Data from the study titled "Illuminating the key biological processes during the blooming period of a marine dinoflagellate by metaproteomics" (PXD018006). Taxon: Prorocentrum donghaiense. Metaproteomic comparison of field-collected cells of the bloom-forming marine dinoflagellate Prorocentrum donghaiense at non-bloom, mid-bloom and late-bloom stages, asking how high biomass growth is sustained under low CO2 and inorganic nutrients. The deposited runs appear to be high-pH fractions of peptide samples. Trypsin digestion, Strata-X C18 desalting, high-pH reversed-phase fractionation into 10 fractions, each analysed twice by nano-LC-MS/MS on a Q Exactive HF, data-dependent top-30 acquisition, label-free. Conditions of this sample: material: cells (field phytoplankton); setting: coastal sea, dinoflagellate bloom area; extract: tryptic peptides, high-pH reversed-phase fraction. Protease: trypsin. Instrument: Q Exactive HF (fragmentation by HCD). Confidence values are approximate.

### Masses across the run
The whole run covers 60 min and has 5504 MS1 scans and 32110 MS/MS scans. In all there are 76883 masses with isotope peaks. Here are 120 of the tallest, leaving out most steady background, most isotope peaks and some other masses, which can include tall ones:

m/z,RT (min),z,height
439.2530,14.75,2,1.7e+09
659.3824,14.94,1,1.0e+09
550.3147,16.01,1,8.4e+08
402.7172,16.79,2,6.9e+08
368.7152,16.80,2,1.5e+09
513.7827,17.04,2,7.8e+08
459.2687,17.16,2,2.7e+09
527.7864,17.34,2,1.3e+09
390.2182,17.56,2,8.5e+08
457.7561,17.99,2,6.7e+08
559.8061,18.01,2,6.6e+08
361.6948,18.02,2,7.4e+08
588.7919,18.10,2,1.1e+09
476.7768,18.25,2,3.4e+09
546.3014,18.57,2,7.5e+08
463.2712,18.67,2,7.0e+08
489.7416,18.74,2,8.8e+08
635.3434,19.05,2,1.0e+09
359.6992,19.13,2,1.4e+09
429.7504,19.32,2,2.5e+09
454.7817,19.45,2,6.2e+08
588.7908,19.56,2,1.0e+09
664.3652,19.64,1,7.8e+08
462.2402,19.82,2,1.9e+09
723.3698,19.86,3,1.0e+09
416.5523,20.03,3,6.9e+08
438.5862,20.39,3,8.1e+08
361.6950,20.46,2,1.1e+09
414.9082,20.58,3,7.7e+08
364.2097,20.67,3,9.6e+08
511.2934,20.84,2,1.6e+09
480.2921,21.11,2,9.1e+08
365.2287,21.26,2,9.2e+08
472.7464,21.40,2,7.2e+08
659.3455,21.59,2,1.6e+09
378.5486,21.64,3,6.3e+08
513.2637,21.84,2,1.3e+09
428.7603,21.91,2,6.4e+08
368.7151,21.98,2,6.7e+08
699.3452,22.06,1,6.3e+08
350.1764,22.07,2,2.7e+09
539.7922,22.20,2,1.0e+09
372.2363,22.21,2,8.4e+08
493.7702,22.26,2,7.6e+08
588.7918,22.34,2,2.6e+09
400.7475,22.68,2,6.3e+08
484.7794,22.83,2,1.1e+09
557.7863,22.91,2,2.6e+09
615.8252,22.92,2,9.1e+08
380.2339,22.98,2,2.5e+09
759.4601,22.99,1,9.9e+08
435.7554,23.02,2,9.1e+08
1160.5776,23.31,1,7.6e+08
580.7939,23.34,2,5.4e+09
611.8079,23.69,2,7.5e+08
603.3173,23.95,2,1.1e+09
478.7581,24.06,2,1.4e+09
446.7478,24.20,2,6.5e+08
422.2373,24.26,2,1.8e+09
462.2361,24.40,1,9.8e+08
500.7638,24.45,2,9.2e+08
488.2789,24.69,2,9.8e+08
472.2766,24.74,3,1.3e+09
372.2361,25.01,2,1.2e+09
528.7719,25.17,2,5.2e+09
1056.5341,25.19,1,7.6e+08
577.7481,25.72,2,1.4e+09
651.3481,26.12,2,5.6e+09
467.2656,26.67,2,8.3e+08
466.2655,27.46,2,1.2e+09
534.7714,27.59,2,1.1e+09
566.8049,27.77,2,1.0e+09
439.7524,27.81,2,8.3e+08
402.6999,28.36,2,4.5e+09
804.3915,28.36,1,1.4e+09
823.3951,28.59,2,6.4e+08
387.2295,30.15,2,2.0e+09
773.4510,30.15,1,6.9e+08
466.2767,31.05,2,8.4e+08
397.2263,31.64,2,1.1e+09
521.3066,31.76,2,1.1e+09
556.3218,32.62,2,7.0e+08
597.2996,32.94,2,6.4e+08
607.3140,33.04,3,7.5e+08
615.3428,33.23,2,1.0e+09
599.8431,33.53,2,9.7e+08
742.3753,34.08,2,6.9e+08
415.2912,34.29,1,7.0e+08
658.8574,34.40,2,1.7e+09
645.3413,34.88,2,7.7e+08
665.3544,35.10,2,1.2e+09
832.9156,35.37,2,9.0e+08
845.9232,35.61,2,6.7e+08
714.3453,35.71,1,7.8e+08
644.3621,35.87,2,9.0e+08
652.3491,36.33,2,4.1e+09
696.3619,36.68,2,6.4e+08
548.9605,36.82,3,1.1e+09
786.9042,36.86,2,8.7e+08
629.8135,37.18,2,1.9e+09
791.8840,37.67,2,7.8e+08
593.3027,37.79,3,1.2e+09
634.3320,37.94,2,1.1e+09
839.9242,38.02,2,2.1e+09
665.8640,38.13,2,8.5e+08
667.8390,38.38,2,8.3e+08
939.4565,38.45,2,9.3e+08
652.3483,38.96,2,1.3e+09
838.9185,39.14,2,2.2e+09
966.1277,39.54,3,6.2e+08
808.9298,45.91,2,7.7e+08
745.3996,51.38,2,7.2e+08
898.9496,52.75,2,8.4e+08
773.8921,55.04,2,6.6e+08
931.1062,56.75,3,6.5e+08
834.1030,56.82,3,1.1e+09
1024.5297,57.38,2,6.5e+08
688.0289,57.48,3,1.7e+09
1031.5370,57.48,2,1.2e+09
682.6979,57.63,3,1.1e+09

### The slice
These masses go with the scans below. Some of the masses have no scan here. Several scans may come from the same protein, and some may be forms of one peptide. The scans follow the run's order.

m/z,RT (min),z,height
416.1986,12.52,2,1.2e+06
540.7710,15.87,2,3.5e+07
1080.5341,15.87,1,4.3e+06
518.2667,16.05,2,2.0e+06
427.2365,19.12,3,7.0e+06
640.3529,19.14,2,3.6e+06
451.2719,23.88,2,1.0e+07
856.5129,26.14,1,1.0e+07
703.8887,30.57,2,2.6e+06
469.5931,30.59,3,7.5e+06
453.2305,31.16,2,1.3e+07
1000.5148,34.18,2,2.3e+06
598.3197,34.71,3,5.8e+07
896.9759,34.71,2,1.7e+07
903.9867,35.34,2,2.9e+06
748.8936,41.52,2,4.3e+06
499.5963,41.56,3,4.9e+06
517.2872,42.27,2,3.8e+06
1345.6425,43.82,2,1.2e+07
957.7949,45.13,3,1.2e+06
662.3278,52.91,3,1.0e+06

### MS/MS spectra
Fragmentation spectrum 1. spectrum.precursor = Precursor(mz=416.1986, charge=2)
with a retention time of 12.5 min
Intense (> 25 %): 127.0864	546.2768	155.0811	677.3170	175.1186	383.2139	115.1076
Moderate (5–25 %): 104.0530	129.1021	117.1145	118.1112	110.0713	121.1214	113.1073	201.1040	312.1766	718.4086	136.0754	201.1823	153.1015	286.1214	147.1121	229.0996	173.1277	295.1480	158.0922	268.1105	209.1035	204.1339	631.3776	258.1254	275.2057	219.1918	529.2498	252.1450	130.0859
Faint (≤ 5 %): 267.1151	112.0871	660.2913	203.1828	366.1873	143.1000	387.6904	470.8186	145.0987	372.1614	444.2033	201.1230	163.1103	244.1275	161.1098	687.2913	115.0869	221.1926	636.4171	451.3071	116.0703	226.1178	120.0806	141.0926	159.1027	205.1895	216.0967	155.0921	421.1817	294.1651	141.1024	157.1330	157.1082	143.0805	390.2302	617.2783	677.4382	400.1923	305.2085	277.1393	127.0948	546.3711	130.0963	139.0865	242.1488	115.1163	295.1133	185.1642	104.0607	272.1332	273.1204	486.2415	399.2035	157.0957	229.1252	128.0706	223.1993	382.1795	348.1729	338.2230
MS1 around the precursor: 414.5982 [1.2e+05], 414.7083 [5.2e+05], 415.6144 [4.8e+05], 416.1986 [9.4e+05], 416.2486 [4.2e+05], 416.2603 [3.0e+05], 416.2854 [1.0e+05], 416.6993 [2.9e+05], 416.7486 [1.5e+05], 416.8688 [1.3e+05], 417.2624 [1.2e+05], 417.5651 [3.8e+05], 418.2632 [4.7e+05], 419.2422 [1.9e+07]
Fragment ions: 175.1186 (y1) | 312.1766 (y2) | 383.2139 (y3) | 546.2768 (y4) | 677.3170 (y5) | 387.6904 (y6²⁺) | 155.0811 (b2) | 286.1214 (b3) | 157.1082 (y1-H2O) | 158.0922 (y1-NH3) | 294.1651 (y2-H2O) | 295.1480 (y2-NH3) | 366.1873 (y3-NH3) | 529.2498 (y4-NH3) | 660.2913 (y5-NH3) | 268.1105 (b3-H2O) | 127.0864 (a2) | 258.1254 (a3) | 201.1040 (int PM-CO) | 209.1035 (int AH) | 229.0996 (int PM) | 104.0530 (imm(M)) | 110.0713 (imm(H)) | 112.0871 (imm(R-NH3)) | 136.0754 (imm(Y))
Putative peptide: GPMYAHR, 95%
Protein: Derlin (PCOR1329_LOCUS30210, A0ABN9SK54, Prorocentrum cordatum)

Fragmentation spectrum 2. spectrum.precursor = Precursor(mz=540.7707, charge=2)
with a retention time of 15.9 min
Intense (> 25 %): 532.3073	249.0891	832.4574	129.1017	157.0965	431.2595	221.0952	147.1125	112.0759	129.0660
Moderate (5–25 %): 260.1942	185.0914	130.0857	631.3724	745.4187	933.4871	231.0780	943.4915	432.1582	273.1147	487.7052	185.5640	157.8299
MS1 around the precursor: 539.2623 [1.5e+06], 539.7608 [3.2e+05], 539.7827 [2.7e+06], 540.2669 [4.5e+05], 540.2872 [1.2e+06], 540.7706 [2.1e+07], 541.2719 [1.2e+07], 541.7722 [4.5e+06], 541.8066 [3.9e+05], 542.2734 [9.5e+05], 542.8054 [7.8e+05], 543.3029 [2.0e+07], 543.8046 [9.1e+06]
Fragment ions: 147.1125 (y1) | 260.1942 (y2) | 431.2595 (y4) | 532.3073 (y5) | 631.3724 (y6) | 745.4187 (y7) | 832.4574 (y8) | 933.4871 (y9) | 249.0891 (b2) | 129.1017 (y1-H2O) | 130.0857 (y1-NH3) | 185.0914 (b2-CH4SO) | 231.0780 (b2-H2O) | 432.1582 (b4-H2O) | 221.0952 (a2)
Putative peptide: M[Oxidation]TSNVTGNLK, 99%
Protein: Derlin (PCOR1329_LOCUS30210, A0ABN9SK54, Prorocentrum cordatum)

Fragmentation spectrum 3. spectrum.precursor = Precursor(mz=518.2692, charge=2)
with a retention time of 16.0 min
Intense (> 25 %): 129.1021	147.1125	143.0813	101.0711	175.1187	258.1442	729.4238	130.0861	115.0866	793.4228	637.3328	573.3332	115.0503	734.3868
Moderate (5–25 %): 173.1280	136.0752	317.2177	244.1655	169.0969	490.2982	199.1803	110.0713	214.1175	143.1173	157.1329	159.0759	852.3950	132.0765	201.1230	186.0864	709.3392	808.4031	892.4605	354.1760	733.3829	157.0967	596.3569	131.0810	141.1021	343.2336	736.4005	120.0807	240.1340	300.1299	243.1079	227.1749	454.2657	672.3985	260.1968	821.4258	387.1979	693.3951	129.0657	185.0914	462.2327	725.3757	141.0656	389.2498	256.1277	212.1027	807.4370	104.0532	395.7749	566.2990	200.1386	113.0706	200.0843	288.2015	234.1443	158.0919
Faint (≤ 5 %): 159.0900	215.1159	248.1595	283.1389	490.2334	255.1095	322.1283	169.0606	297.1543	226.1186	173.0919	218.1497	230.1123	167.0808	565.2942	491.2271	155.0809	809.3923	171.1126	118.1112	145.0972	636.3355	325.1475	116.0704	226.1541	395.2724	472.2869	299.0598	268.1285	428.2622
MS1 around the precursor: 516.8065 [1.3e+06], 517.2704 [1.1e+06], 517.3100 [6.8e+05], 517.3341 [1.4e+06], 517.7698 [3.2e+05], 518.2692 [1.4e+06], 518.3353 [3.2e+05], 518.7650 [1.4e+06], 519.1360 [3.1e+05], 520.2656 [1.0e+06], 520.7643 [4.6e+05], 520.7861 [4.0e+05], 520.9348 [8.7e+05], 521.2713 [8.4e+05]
Fragment ions: 175.1187 (y1) | 288.2015 (y2) | 389.2498 (y3) | 490.2982 (y4) | 637.3328 (y5) | 736.4005 (y6) | 793.4228 (y7) | 115.0503 (b2) | 243.1079 (b3) | 300.1299 (b4) | 158.0919 (y1-NH3) | 472.2869 (y4-H2O) | 573.3332 (y5-CH4SO) | 672.3985 (y6-CH4SO) | 729.4238 (y7-CH4SO) | 215.1159 (a3) | 101.0711 (imm(Q)) | 104.0532 (imm(M))
Putative peptide: GGQGVM[Oxidation]TTLR, 90%
Protein: Uncharacterized protein (PCOR1329_LOCUS36025, A0ABN9T701, Prorocentrum cordatum)

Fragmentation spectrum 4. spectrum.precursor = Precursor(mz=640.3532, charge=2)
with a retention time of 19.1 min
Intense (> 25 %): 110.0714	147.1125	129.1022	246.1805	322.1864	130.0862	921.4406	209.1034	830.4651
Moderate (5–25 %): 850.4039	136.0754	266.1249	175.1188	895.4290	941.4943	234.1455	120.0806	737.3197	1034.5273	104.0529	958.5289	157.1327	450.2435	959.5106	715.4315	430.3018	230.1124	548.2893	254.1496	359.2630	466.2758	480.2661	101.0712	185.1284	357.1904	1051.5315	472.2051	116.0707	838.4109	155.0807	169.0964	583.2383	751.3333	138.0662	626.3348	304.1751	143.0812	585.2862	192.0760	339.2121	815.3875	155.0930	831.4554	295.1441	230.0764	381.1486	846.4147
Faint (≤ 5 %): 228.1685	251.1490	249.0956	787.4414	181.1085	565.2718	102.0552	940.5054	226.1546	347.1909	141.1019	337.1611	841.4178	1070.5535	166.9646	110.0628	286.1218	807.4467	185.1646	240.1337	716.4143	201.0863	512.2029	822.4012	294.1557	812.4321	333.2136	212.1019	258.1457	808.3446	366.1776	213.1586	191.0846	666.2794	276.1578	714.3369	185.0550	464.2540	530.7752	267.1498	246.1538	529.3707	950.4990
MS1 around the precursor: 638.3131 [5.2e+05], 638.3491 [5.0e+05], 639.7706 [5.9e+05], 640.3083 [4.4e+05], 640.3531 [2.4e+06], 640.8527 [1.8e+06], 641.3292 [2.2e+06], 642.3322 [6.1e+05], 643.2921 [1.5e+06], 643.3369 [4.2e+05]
Fragment ions: 147.1125 (y1) | 246.1805 (y2) | 359.2630 (y3) | 430.3018 (y4) | 529.3707 (y5) | 715.4315 (y7) | 830.4651 (y8) | 958.5289 (y9) | 548.2893 (y10²⁺) | 185.1284 (b2) | 322.1864 (b3) | 450.2435 (b4) | 565.2718 (b5) | 751.3333 (b7) | 850.4039 (b8) | 921.4406 (b9) | 1034.5273 (b10) | 129.1022 (y1-H2O) | 130.0862 (y1-NH3) | 228.1685 (y2-H2O) | 940.5054 (y9-H2O) | 941.4943 (y9-NH3) | 304.1751 (b3-H2O) | 157.1327 (a2) | 181.1085 (int AH-CO) | 185.1646 (int IV-CO) | 209.1034 (int AH) | 213.1586 (int IV) | 266.1249 (int HQ) | 337.1611 (int AHQ) | 381.1486 (int HQD) | 101.0712 (imm(Q)) | 102.0552 (imm(E)) | 110.0714 (imm(H))
Putative peptide: LAHQDGEVAIVK, 99%
Protein: Uncharacterized protein (PCOR1329_LOCUS51021, A0ABN9URZ7, Prorocentrum cordatum)

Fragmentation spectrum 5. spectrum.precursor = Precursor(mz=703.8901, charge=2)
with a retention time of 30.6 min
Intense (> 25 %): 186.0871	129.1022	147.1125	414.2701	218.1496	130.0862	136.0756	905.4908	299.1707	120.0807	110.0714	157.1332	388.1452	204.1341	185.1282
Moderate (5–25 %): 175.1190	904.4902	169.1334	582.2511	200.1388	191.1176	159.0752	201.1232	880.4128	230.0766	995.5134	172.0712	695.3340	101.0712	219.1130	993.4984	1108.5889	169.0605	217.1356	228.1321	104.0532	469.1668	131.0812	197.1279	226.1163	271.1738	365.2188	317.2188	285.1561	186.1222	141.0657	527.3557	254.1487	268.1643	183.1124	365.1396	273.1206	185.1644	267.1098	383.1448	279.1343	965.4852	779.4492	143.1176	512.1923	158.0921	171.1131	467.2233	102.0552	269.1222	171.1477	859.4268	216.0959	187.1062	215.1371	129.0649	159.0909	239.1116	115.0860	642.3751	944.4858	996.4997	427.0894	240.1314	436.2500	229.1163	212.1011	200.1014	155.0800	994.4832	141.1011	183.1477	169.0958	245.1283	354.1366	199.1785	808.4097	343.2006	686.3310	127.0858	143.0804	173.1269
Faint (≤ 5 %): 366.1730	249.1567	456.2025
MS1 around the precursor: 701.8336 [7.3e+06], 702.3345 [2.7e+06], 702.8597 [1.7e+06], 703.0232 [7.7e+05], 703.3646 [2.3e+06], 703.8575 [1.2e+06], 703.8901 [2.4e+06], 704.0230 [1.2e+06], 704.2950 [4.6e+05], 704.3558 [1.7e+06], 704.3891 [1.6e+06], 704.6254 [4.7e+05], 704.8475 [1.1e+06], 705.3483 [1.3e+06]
Fragment ions: 147.1125 (y1) | 218.1496 (y2) | 317.2188 (y3) | 414.2701 (y4) | 527.3557 (y5) | 642.3751 (y6) | 995.5134 (y9) | 1108.5889 (y10) | 186.0871 (b2) | 299.1707 (b3) | 880.4128 (b8) | 993.4984 (b9) | 129.1022 (y1-H2O) | 130.0862 (y1-NH3) | 200.1388 (y2-H2O) | 201.1232 (y2-NH3) | 169.0605 (b2-NH3) | 158.0921 (a2) | 271.1738 (a3) | 268.1643 (int PVA) | 467.2233 (int LDTH) | 469.1668 (int DTHD) | 110.0714 (imm(H))
Putative peptide: ANILDTHDIPVAK, 90%
Protein: C2 Aida-type domain-containing protein (PCOR1329_LOCUS33017, A0ABN9SVM7, Prorocentrum cordatum)

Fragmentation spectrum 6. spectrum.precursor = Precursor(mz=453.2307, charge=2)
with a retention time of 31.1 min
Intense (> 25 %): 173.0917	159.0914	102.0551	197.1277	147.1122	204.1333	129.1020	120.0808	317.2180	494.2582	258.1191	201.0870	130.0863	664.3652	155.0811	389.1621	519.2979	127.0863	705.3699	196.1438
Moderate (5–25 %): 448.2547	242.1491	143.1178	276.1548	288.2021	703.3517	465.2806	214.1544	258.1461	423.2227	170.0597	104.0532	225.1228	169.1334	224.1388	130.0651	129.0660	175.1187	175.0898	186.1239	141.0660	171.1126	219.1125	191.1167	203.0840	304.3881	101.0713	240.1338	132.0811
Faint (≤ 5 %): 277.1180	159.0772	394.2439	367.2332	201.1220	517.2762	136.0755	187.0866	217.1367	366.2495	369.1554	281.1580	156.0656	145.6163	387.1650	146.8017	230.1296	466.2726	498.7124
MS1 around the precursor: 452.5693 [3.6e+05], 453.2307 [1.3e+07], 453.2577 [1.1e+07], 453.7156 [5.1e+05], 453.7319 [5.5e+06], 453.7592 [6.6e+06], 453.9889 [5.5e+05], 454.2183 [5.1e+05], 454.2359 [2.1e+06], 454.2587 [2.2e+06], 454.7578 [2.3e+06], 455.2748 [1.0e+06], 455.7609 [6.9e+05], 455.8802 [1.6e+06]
Fragment ions: 147.1122 (y1) | 204.1333 (y2) | 317.2180 (y3) | 448.2547 (y4) | 519.2979 (y5) | 705.3699 (y6) | 201.0870 (b2) | 387.1650 (b3) | 129.1020 (y1-H2O) | 130.0863 (y1-NH3) | 186.1239 (y2-H2O) | 369.1554 (b3-H2O) | 173.0917 (a2) | 389.1621 (int WAM) | 102.0551 (imm(E)) | 104.0532 (imm(M)) | 159.0914 (imm(W))
Putative peptide: AEWAMIGK, 95%
Protein: 2'-phosphotransferase (PCOR1329_LOCUS79783, A0ABN9XTX1, Prorocentrum cordatum)

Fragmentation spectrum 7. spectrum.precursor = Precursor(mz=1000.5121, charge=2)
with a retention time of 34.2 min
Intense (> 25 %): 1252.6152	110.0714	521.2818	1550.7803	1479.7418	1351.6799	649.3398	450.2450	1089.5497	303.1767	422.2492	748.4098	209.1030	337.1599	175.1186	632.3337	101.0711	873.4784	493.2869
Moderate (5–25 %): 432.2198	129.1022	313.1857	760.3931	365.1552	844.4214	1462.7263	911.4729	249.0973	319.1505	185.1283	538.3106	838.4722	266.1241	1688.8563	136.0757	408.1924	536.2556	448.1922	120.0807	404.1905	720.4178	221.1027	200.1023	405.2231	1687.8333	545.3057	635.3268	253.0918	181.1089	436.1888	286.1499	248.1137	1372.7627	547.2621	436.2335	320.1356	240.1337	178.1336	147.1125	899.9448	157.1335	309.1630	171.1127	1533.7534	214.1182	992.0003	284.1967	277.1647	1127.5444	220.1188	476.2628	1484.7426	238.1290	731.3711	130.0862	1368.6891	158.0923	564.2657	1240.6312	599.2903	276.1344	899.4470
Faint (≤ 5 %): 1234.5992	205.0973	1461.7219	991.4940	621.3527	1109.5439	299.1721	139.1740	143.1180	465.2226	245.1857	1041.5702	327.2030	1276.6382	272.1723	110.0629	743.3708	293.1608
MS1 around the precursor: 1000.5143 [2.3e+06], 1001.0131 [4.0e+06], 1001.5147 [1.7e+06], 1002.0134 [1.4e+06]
Fragment ions: 175.1186 (y1) | 303.1767 (y2) | 432.2198 (y3) | 545.3057 (y4) | 632.3337 (y5) | 760.3931 (y6) | 873.4784 (y7) | 1089.5497 (y9) | 1252.6152 (y10) | 1351.6799 (y11) | 1479.7418 (y12) | 1550.7803 (y13) | 1687.8333 (y14) | 844.4214 (y14²⁺) | 185.1283 (b2) | 313.1857 (b3) | 450.2450 (b4) | 521.2818 (b5) | 649.3398 (b6) | 748.4098 (b7) | 911.4729 (b8) | 1127.5444 (b10) | 1240.6312 (b11) | 1368.6891 (b12) | 158.0923 (y1-NH3) | 286.1499 (y2-NH3) | 743.3708 (y6-NH3) | 1234.5992 (y10-H2O) | 1461.7219 (y12-H2O) | 1462.7263 (y12-NH3) | 1533.7534 (y13-NH3) | 899.4470 (y15-H2O²⁺) | 899.9448 (y15-NH3²⁺) | 1109.5439 (b10-H2O) | 157.1335 (a2) | 422.2492 (a4) | 493.2869 (a5) | 720.4178 (a7) | 992.0003 (prec-NH3²⁺) | 181.1089 (int HA-CO) | 200.1023 (int AQ) | 209.1030 (int HA) | 238.1290 (int QH-CO) | 266.1241 (int QH) | 299.1721 (int AQV) | 337.1599 (int AQH) | 465.2226 (int QHAQ) | 101.0711 (imm(Q)) | 110.0714 (imm(H)) | 136.0757 (imm(Y))
Putative peptide: IAQHAQVYSELQSLEQR, 99%
Protein: a variant or close relative of 2'-phosphotransferase (PCOR1329_LOCUS79783, A0ABN9XTX1, Prorocentrum cordatum)

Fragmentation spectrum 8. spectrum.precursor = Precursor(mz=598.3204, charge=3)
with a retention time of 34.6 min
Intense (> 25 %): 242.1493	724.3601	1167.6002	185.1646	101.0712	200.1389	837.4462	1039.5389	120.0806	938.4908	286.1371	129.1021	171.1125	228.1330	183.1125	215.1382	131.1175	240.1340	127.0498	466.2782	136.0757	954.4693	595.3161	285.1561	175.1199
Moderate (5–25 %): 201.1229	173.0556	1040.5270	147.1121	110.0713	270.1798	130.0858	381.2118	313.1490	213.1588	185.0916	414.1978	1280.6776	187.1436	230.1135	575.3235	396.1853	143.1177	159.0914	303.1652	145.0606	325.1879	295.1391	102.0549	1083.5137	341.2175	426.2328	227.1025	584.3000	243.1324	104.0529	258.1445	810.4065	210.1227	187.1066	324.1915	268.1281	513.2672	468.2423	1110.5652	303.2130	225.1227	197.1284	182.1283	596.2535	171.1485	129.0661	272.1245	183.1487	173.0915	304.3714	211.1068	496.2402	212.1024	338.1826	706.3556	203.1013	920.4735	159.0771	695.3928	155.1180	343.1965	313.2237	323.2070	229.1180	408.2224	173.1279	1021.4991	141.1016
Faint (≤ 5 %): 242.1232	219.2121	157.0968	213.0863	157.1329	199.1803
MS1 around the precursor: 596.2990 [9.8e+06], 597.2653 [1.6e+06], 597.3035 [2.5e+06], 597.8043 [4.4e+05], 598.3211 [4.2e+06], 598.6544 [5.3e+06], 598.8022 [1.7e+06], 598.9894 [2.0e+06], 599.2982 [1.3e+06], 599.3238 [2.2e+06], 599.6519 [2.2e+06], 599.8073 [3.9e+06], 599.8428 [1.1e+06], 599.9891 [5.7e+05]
Fragment ions: 147.1121 (y1) | 303.2130 (y2) | 466.2782 (y3) | 595.3161 (y4) | 724.3601 (y5) | 837.4462 (y6) | 938.4908 (y7) | 1039.5389 (y8) | 1110.5652 (y9) | 1167.6002 (y10) | 584.3000 (y10²⁺) | 1280.6776 (y11) | 173.0556 (b2) | 286.1371 (b3) | 414.1978 (b4) | 513.2672 (b5) | 129.1021 (y1-H2O) | 130.0858 (y1-NH3) | 706.3556 (y5-H2O) | 920.4735 (y7-H2O) | 268.1281 (b3-H2O) | 396.1853 (b4-H2O) | 496.2402 (b5-NH3) | 145.0606 (a2) | 258.1445 (a3) | 212.1024 (int GAT-H2O) | 230.1135 (int GAT) | 242.1493 (int IGA) | 270.1798 (int VIG) | 341.2175 (int LQV) | 343.1965 (int IGAT) | 101.0712 (imm(Q)) | 102.0549 (imm(E)) | 136.0757 (imm(Y))
Putative peptide: GDLQVIGATTIEEYRK, 99%
Protein: Uncharacterized protein (PCOR1329_LOCUS63360, A0ABN9W273, Prorocentrum cordatum)

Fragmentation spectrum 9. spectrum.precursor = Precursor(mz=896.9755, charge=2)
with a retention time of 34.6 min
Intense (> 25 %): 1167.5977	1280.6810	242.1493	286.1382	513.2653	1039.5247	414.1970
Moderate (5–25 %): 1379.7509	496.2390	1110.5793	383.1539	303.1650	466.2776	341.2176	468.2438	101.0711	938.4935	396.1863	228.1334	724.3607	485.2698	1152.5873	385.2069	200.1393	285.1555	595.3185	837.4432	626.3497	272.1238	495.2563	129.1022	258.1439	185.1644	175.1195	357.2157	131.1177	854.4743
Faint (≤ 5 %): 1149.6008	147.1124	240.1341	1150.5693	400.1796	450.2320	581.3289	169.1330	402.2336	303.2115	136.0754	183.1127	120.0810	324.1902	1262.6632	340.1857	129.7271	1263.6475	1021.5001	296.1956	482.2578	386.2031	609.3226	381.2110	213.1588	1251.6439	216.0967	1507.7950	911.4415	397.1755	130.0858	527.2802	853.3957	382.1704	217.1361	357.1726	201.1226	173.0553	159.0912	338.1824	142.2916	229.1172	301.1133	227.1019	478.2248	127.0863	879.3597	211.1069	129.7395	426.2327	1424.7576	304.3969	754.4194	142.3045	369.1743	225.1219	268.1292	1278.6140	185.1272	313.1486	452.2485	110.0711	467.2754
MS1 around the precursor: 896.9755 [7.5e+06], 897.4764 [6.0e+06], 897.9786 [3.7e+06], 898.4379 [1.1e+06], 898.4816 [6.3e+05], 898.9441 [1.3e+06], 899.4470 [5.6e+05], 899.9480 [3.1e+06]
Same neutral mass as scan 8, in a different charge state and at about the same time. Shared peaks include scan 8's y3, y4, y5, y6, y7, y9, y10 and y11.
Fragment ions: 147.1124 (y1) | 303.2115 (y2) | 466.2776 (y3) | 595.3185 (y4) | 724.3607 (y5) | 837.4432 (y6) | 938.4935 (y7) | 1110.5793 (y9) | 1167.5977 (y10) | 1280.6810 (y11) | 1379.7509 (y12) | 1507.7950 (y13) | 173.0553 (b2) | 286.1382 (b3) | 414.1970 (b4) | 513.2653 (b5) | 626.3497 (b6) | 129.1022 (y1-H2O) | 130.0858 (y1-NH3) | 1150.5693 (y10-NH3) | 1262.6632 (y11-H2O) | 1263.6475 (y11-NH3) | 268.1292 (b3-H2O) | 396.1863 (b4-H2O) | 495.2563 (b5-H2O) | 496.2390 (b5-NH3) | 609.3226 (b6-NH3) | 258.1439 (a3) | 386.2031 (a4) | 485.2698 (a5) | 185.1644 (int VI-CO) | 200.1393 (int QV-CO) | 201.1226 (int DL-CO) | 213.1588 (int VI) | 228.1334 (int QV) | 229.1172 (int DL) | 242.1493 (int LQ) | 341.2176 (int LQV) | 101.0711 (imm(Q)) | 136.0754 (imm(Y))
Putative peptide: GDLQVIGATTIEEYRK, 99%
Protein: Uncharacterized protein (PCOR1329_LOCUS63360, A0ABN9W273, Prorocentrum cordatum)

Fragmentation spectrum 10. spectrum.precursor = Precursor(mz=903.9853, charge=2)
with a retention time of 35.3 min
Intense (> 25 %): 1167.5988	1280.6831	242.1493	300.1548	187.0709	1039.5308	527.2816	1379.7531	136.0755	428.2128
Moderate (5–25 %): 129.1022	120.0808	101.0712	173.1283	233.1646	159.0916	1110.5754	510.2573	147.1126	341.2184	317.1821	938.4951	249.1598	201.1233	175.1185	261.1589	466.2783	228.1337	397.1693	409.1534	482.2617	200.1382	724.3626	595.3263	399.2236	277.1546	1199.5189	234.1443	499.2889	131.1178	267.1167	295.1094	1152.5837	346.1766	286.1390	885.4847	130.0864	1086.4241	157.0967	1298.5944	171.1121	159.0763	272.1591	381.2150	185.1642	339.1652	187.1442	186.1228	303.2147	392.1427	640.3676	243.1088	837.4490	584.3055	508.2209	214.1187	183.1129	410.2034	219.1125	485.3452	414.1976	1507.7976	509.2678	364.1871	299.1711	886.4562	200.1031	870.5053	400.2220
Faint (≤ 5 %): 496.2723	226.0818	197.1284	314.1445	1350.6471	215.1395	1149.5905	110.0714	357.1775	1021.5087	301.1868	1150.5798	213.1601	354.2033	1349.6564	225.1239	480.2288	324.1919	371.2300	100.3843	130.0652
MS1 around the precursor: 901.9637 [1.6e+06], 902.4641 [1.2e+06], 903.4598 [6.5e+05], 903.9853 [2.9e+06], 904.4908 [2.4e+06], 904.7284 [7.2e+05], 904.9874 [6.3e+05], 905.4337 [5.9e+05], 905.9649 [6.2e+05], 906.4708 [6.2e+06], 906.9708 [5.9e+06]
Fragment ions: -
Putative peptide: no peptide assigned

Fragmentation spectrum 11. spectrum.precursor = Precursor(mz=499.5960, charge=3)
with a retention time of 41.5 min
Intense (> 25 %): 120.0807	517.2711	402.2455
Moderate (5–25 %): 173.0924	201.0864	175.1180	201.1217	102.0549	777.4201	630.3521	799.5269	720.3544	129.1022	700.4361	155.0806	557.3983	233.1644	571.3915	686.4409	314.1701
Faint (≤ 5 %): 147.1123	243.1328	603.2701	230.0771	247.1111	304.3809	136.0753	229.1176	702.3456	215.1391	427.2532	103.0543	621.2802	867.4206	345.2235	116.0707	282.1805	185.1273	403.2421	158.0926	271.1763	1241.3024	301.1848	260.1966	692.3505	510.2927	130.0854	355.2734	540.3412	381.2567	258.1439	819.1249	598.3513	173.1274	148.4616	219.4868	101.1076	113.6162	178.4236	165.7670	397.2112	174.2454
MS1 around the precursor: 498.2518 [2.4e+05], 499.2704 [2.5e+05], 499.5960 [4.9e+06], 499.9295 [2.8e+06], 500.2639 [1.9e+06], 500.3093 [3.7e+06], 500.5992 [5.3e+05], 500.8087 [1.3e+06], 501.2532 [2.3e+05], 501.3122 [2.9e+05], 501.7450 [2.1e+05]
Fragment ions: 175.1180 (y1) | 345.2235 (y3) | 402.2455 (y4) | 517.2711 (y5) | 630.3521 (y6) | 777.4201 (y7) | 258.1439 (b2) | 621.2802 (b5) | 720.3544 (b6) | 867.4206 (b7) | 158.0926 (y1-NH3) | 271.1763 (y2-NH3) | 603.2701 (b5-H2O) | 702.3456 (b6-H2O) | 101.1076 (a1) | 173.1274 (int TV-CO) | 201.1217 (int TV) | 229.1176 (int ID) | 230.0771 (int DGG) | 102.0549 (imm(E)) | 120.0807 (imm(F))
Putative peptide: KEDFTVFIDGGIR, 99%
Protein: Uncharacterized protein (PCOR1329_LOCUS51021, A0ABN9URZ7, Prorocentrum cordatum)

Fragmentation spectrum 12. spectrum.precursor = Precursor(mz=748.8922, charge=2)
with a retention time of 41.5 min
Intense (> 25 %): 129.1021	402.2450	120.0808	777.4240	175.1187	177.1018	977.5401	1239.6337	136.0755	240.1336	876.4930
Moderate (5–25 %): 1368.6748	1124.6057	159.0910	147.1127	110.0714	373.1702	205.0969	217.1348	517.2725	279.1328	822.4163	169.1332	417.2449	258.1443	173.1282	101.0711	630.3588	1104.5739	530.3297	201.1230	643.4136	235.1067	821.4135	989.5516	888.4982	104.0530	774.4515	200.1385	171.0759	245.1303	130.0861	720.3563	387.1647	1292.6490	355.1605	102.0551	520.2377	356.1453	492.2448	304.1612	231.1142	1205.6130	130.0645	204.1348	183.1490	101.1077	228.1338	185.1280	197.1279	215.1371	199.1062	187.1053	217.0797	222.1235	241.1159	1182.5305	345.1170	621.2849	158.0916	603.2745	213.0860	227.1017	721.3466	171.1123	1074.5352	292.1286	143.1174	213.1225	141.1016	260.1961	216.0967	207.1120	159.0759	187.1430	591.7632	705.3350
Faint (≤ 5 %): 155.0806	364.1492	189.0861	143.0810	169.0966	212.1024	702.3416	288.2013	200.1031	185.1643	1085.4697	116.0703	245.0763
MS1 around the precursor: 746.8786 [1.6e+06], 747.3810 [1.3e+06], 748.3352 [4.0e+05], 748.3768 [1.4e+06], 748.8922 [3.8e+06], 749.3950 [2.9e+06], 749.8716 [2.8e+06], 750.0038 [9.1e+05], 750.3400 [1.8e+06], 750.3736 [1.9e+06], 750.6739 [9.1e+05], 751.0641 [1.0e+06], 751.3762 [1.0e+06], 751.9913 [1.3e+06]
The same neutral mass as scan 11, at another charge and at about the same time. The peaks in common include scan 11's b2, b5, b6, y1, y4, y5, y6 and y7.
Fragment ions: 175.1187 (y1) | 288.2013 (y2) | 402.2450 (y4) | 517.2725 (y5) | 630.3588 (y6) | 777.4240 (y7) | 876.4930 (y8) | 977.5401 (y9) | 1124.6057 (y10) | 1239.6337 (y11) | 1368.6748 (y12) | 258.1443 (b2) | 373.1702 (b3) | 520.2377 (b4) | 621.2849 (b5) | 720.3563 (b6) | 158.0916 (y1-NH3) | 240.1336 (b2-H2O) | 241.1159 (b2-NH3) | 355.1605 (b3-H2O) | 356.1453 (b3-NH3) | 603.2745 (b5-H2O) | 702.3416 (b6-H2O) | 101.1077 (a1) | 492.2448 (a4) | 143.1174 (int GI-CO) | 171.1123 (int GI) | 173.1282 (int TV-CO) | 201.1230 (int TV) | 217.0797 (int ED-CO) | 228.1338 (int GGI) | 245.0763 (int ED) | 364.1492 (int DFT) | 102.0551 (imm(E)) | 120.0808 (imm(F))
Putative peptide: KEDFTVFIDGGIR, 99%
Protein: Uncharacterized protein (PCOR1329_LOCUS51021, A0ABN9URZ7, Prorocentrum cordatum)

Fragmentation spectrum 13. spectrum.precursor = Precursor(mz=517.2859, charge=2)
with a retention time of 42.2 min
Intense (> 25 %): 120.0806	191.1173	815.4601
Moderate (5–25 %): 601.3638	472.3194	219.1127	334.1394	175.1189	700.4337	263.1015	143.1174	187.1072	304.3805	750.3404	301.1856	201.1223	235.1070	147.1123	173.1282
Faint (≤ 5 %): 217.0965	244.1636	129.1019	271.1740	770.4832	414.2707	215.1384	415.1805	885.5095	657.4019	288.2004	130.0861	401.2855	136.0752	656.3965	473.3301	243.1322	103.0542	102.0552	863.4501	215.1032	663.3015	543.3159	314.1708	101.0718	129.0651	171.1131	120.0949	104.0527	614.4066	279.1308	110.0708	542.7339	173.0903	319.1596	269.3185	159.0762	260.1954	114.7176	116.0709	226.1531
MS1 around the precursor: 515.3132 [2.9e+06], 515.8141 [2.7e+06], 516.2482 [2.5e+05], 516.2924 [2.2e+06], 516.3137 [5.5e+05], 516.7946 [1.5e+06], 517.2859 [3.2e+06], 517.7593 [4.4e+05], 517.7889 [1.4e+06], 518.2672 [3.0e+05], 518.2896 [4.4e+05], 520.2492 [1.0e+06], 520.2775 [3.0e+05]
Fragment ions: 175.1189 (y1) | 288.2004 (y2) | 401.2855 (y3) | 472.3194 (y4) | 601.3638 (y5) | 301.1856 (y5²⁺) | 700.4337 (y6) | 815.4601 (y7) | 219.1127 (b2) | 334.1394 (b3) | 271.1740 (y2-NH3) | 191.1173 (a2) | 187.1072 (int DV-CO) | 215.1032 (int DV) | 235.1070 (int FD-CO) | 263.1015 (int FD) | 314.1708 (int EAI) | 415.1805 (int DVEA) | 102.0552 (imm(E)) | 120.0806 (imm(F))
Putative peptide: AFDVEAIIR, 99%
Protein: Guanylate-binding protein N-terminal domain-containing protein (PCOR1329_LOCUS67093, A0ABN9WKG3, Prorocentrum cordatum)

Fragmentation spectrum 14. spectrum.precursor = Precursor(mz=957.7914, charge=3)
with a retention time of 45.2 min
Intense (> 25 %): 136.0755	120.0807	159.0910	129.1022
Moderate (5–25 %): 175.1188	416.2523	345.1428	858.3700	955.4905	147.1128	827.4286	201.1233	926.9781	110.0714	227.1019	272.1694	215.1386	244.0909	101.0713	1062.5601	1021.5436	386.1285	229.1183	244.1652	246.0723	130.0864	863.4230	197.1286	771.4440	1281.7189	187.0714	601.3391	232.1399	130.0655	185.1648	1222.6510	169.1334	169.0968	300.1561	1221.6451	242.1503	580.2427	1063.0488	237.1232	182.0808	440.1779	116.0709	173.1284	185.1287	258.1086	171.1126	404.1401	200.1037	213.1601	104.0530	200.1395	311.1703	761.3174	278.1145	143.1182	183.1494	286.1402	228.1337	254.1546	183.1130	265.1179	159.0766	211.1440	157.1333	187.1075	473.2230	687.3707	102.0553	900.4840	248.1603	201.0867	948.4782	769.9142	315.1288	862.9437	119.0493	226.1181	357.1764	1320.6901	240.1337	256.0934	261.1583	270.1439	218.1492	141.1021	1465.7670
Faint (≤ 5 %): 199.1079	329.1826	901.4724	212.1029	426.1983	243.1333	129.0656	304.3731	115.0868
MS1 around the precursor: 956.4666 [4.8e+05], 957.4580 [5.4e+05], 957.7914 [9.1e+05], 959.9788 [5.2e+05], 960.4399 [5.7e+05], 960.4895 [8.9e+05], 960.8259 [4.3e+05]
Fragment ions: -
Putative peptide: unidentified

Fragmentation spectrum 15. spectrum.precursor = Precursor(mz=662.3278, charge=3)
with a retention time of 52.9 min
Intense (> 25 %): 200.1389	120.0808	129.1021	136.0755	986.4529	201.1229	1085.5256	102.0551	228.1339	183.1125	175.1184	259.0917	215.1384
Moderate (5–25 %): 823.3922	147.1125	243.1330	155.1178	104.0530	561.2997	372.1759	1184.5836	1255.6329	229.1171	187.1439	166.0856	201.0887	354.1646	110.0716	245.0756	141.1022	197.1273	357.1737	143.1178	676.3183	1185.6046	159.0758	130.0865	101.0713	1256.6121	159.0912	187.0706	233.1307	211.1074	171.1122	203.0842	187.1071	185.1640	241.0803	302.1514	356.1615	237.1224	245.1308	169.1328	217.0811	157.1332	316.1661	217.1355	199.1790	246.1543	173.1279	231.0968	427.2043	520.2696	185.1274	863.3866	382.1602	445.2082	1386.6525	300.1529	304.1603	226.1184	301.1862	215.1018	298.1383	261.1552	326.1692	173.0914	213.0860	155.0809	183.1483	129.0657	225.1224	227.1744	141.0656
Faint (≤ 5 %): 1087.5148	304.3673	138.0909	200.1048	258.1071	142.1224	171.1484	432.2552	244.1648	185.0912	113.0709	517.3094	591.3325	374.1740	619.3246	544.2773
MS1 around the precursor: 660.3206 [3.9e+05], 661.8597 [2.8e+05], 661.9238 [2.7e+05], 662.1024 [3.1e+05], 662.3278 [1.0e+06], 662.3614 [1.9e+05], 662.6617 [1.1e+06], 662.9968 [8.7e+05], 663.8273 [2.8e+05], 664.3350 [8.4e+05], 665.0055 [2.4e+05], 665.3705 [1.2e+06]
Fragment ions: 175.1184 (y1) | 304.1603 (y2) | 432.2552 (y3) | 561.2997 (y4) | 676.3183 (y5) | 823.3922 (y6) | 986.4529 (y7) | 1085.5256 (y8) | 1184.5836 (y9) | 1255.6329 (y10) | 1386.6525 (y11) | 228.1339 (b2) | 357.1737 (b3) | 544.2773 (y4-NH3) | 211.1074 (b2-NH3) | 200.1389 (a2) | 302.1514 (int MAV) | 316.1661 (int LMA) | 354.1646 (int LEE-H2O) | 356.1615 (int ELM-H2O) | 372.1759 (int LEE) | 374.1740 (int ELM) | 445.2082 (int ELMA) | 102.0551 (imm(E)) | 104.0530 (imm(M)) | 120.0808 (imm(F)) | 136.0755 (imm(Y))
Putative peptide: NLEELMAVVYFDEKER, 99%
Protein: 2'-phosphotransferase (PCOR1329_LOCUS79783, A0ABN9XTX1, Prorocentrum cordatum)

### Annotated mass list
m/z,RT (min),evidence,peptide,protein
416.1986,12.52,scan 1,GPMYAHR,Derlin (A0ABN9SK54)
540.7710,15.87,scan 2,M[Oxidation]TSNVTGNLK,Derlin (A0ABN9SK54)
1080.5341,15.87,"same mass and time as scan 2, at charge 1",M[Oxidation]TSNVTGNLK,Derlin (A0ABN9SK54)
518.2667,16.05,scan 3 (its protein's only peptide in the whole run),GGQGVM[Oxidation]TTLR,Uncharacterized protein (A0ABN9T701) (rests on one peptide)
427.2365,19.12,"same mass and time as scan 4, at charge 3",LAHQDGEVAIVK,Uncharacterized protein (A0ABN9URZ7)
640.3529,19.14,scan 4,LAHQDGEVAIVK,Uncharacterized protein (A0ABN9URZ7)
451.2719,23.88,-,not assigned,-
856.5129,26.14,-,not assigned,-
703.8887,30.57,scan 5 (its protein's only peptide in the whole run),ANILDTHDIPVAK,C2 Aida-type domain-containing protein (A0ABN9SVM7) (rests on one peptide)
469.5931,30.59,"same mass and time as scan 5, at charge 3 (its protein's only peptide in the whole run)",ANILDTHDIPVAK,C2 Aida-type domain-containing protein (A0ABN9SVM7) (rests on one peptide)
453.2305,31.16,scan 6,AEWAMIGK,2'-phosphotransferase (A0ABN9XTX1)
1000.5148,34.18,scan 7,IAQHAQVYSELQSLEQR,a variant or close relative of 2'-phosphotransferase (A0ABN9XTX1)
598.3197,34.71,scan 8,GDLQVIGATTIEEYRK,Uncharacterized protein (A0ABN9W273)
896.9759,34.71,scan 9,GDLQVIGATTIEEYRK,Uncharacterized protein (A0ABN9W273)
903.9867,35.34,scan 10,not assigned,-
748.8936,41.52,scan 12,KEDFTVFIDGGIR,Uncharacterized protein (A0ABN9URZ7)
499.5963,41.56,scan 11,KEDFTVFIDGGIR,Uncharacterized protein (A0ABN9URZ7)
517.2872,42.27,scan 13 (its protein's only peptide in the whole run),AFDVEAIIR,Guanylate-binding protein N-terminal domain-containing protein (A0ABN9WKG3) (rests on one peptide)
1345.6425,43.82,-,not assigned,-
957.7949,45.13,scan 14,not assigned,-
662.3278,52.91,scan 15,NLEELMAVVYFDEKER,2'-phosphotransferase (A0ABN9XTX1)

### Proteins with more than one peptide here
- Scans 1 and 2: 2 peptides of Derlin (PCOR1329_LOCUS30210, A0ABN9SK54, Prorocentrum cordatum). These scans cover residues 144-150 and 171-180 of its 262 residues.
- Scans 4, 11 and 12: 2 peptides of Uncharacterized protein (PCOR1329_LOCUS51021, A0ABN9URZ7, Prorocentrum cordatum). These scans cover residues 209-220 and 407-419 of its 515 residues.
- Scans 6, 7 and 15: 3 peptides of 2'-phosphotransferase (PCOR1329_LOCUS79783, A0ABN9XTX1, Prorocentrum cordatum) or of its close relatives.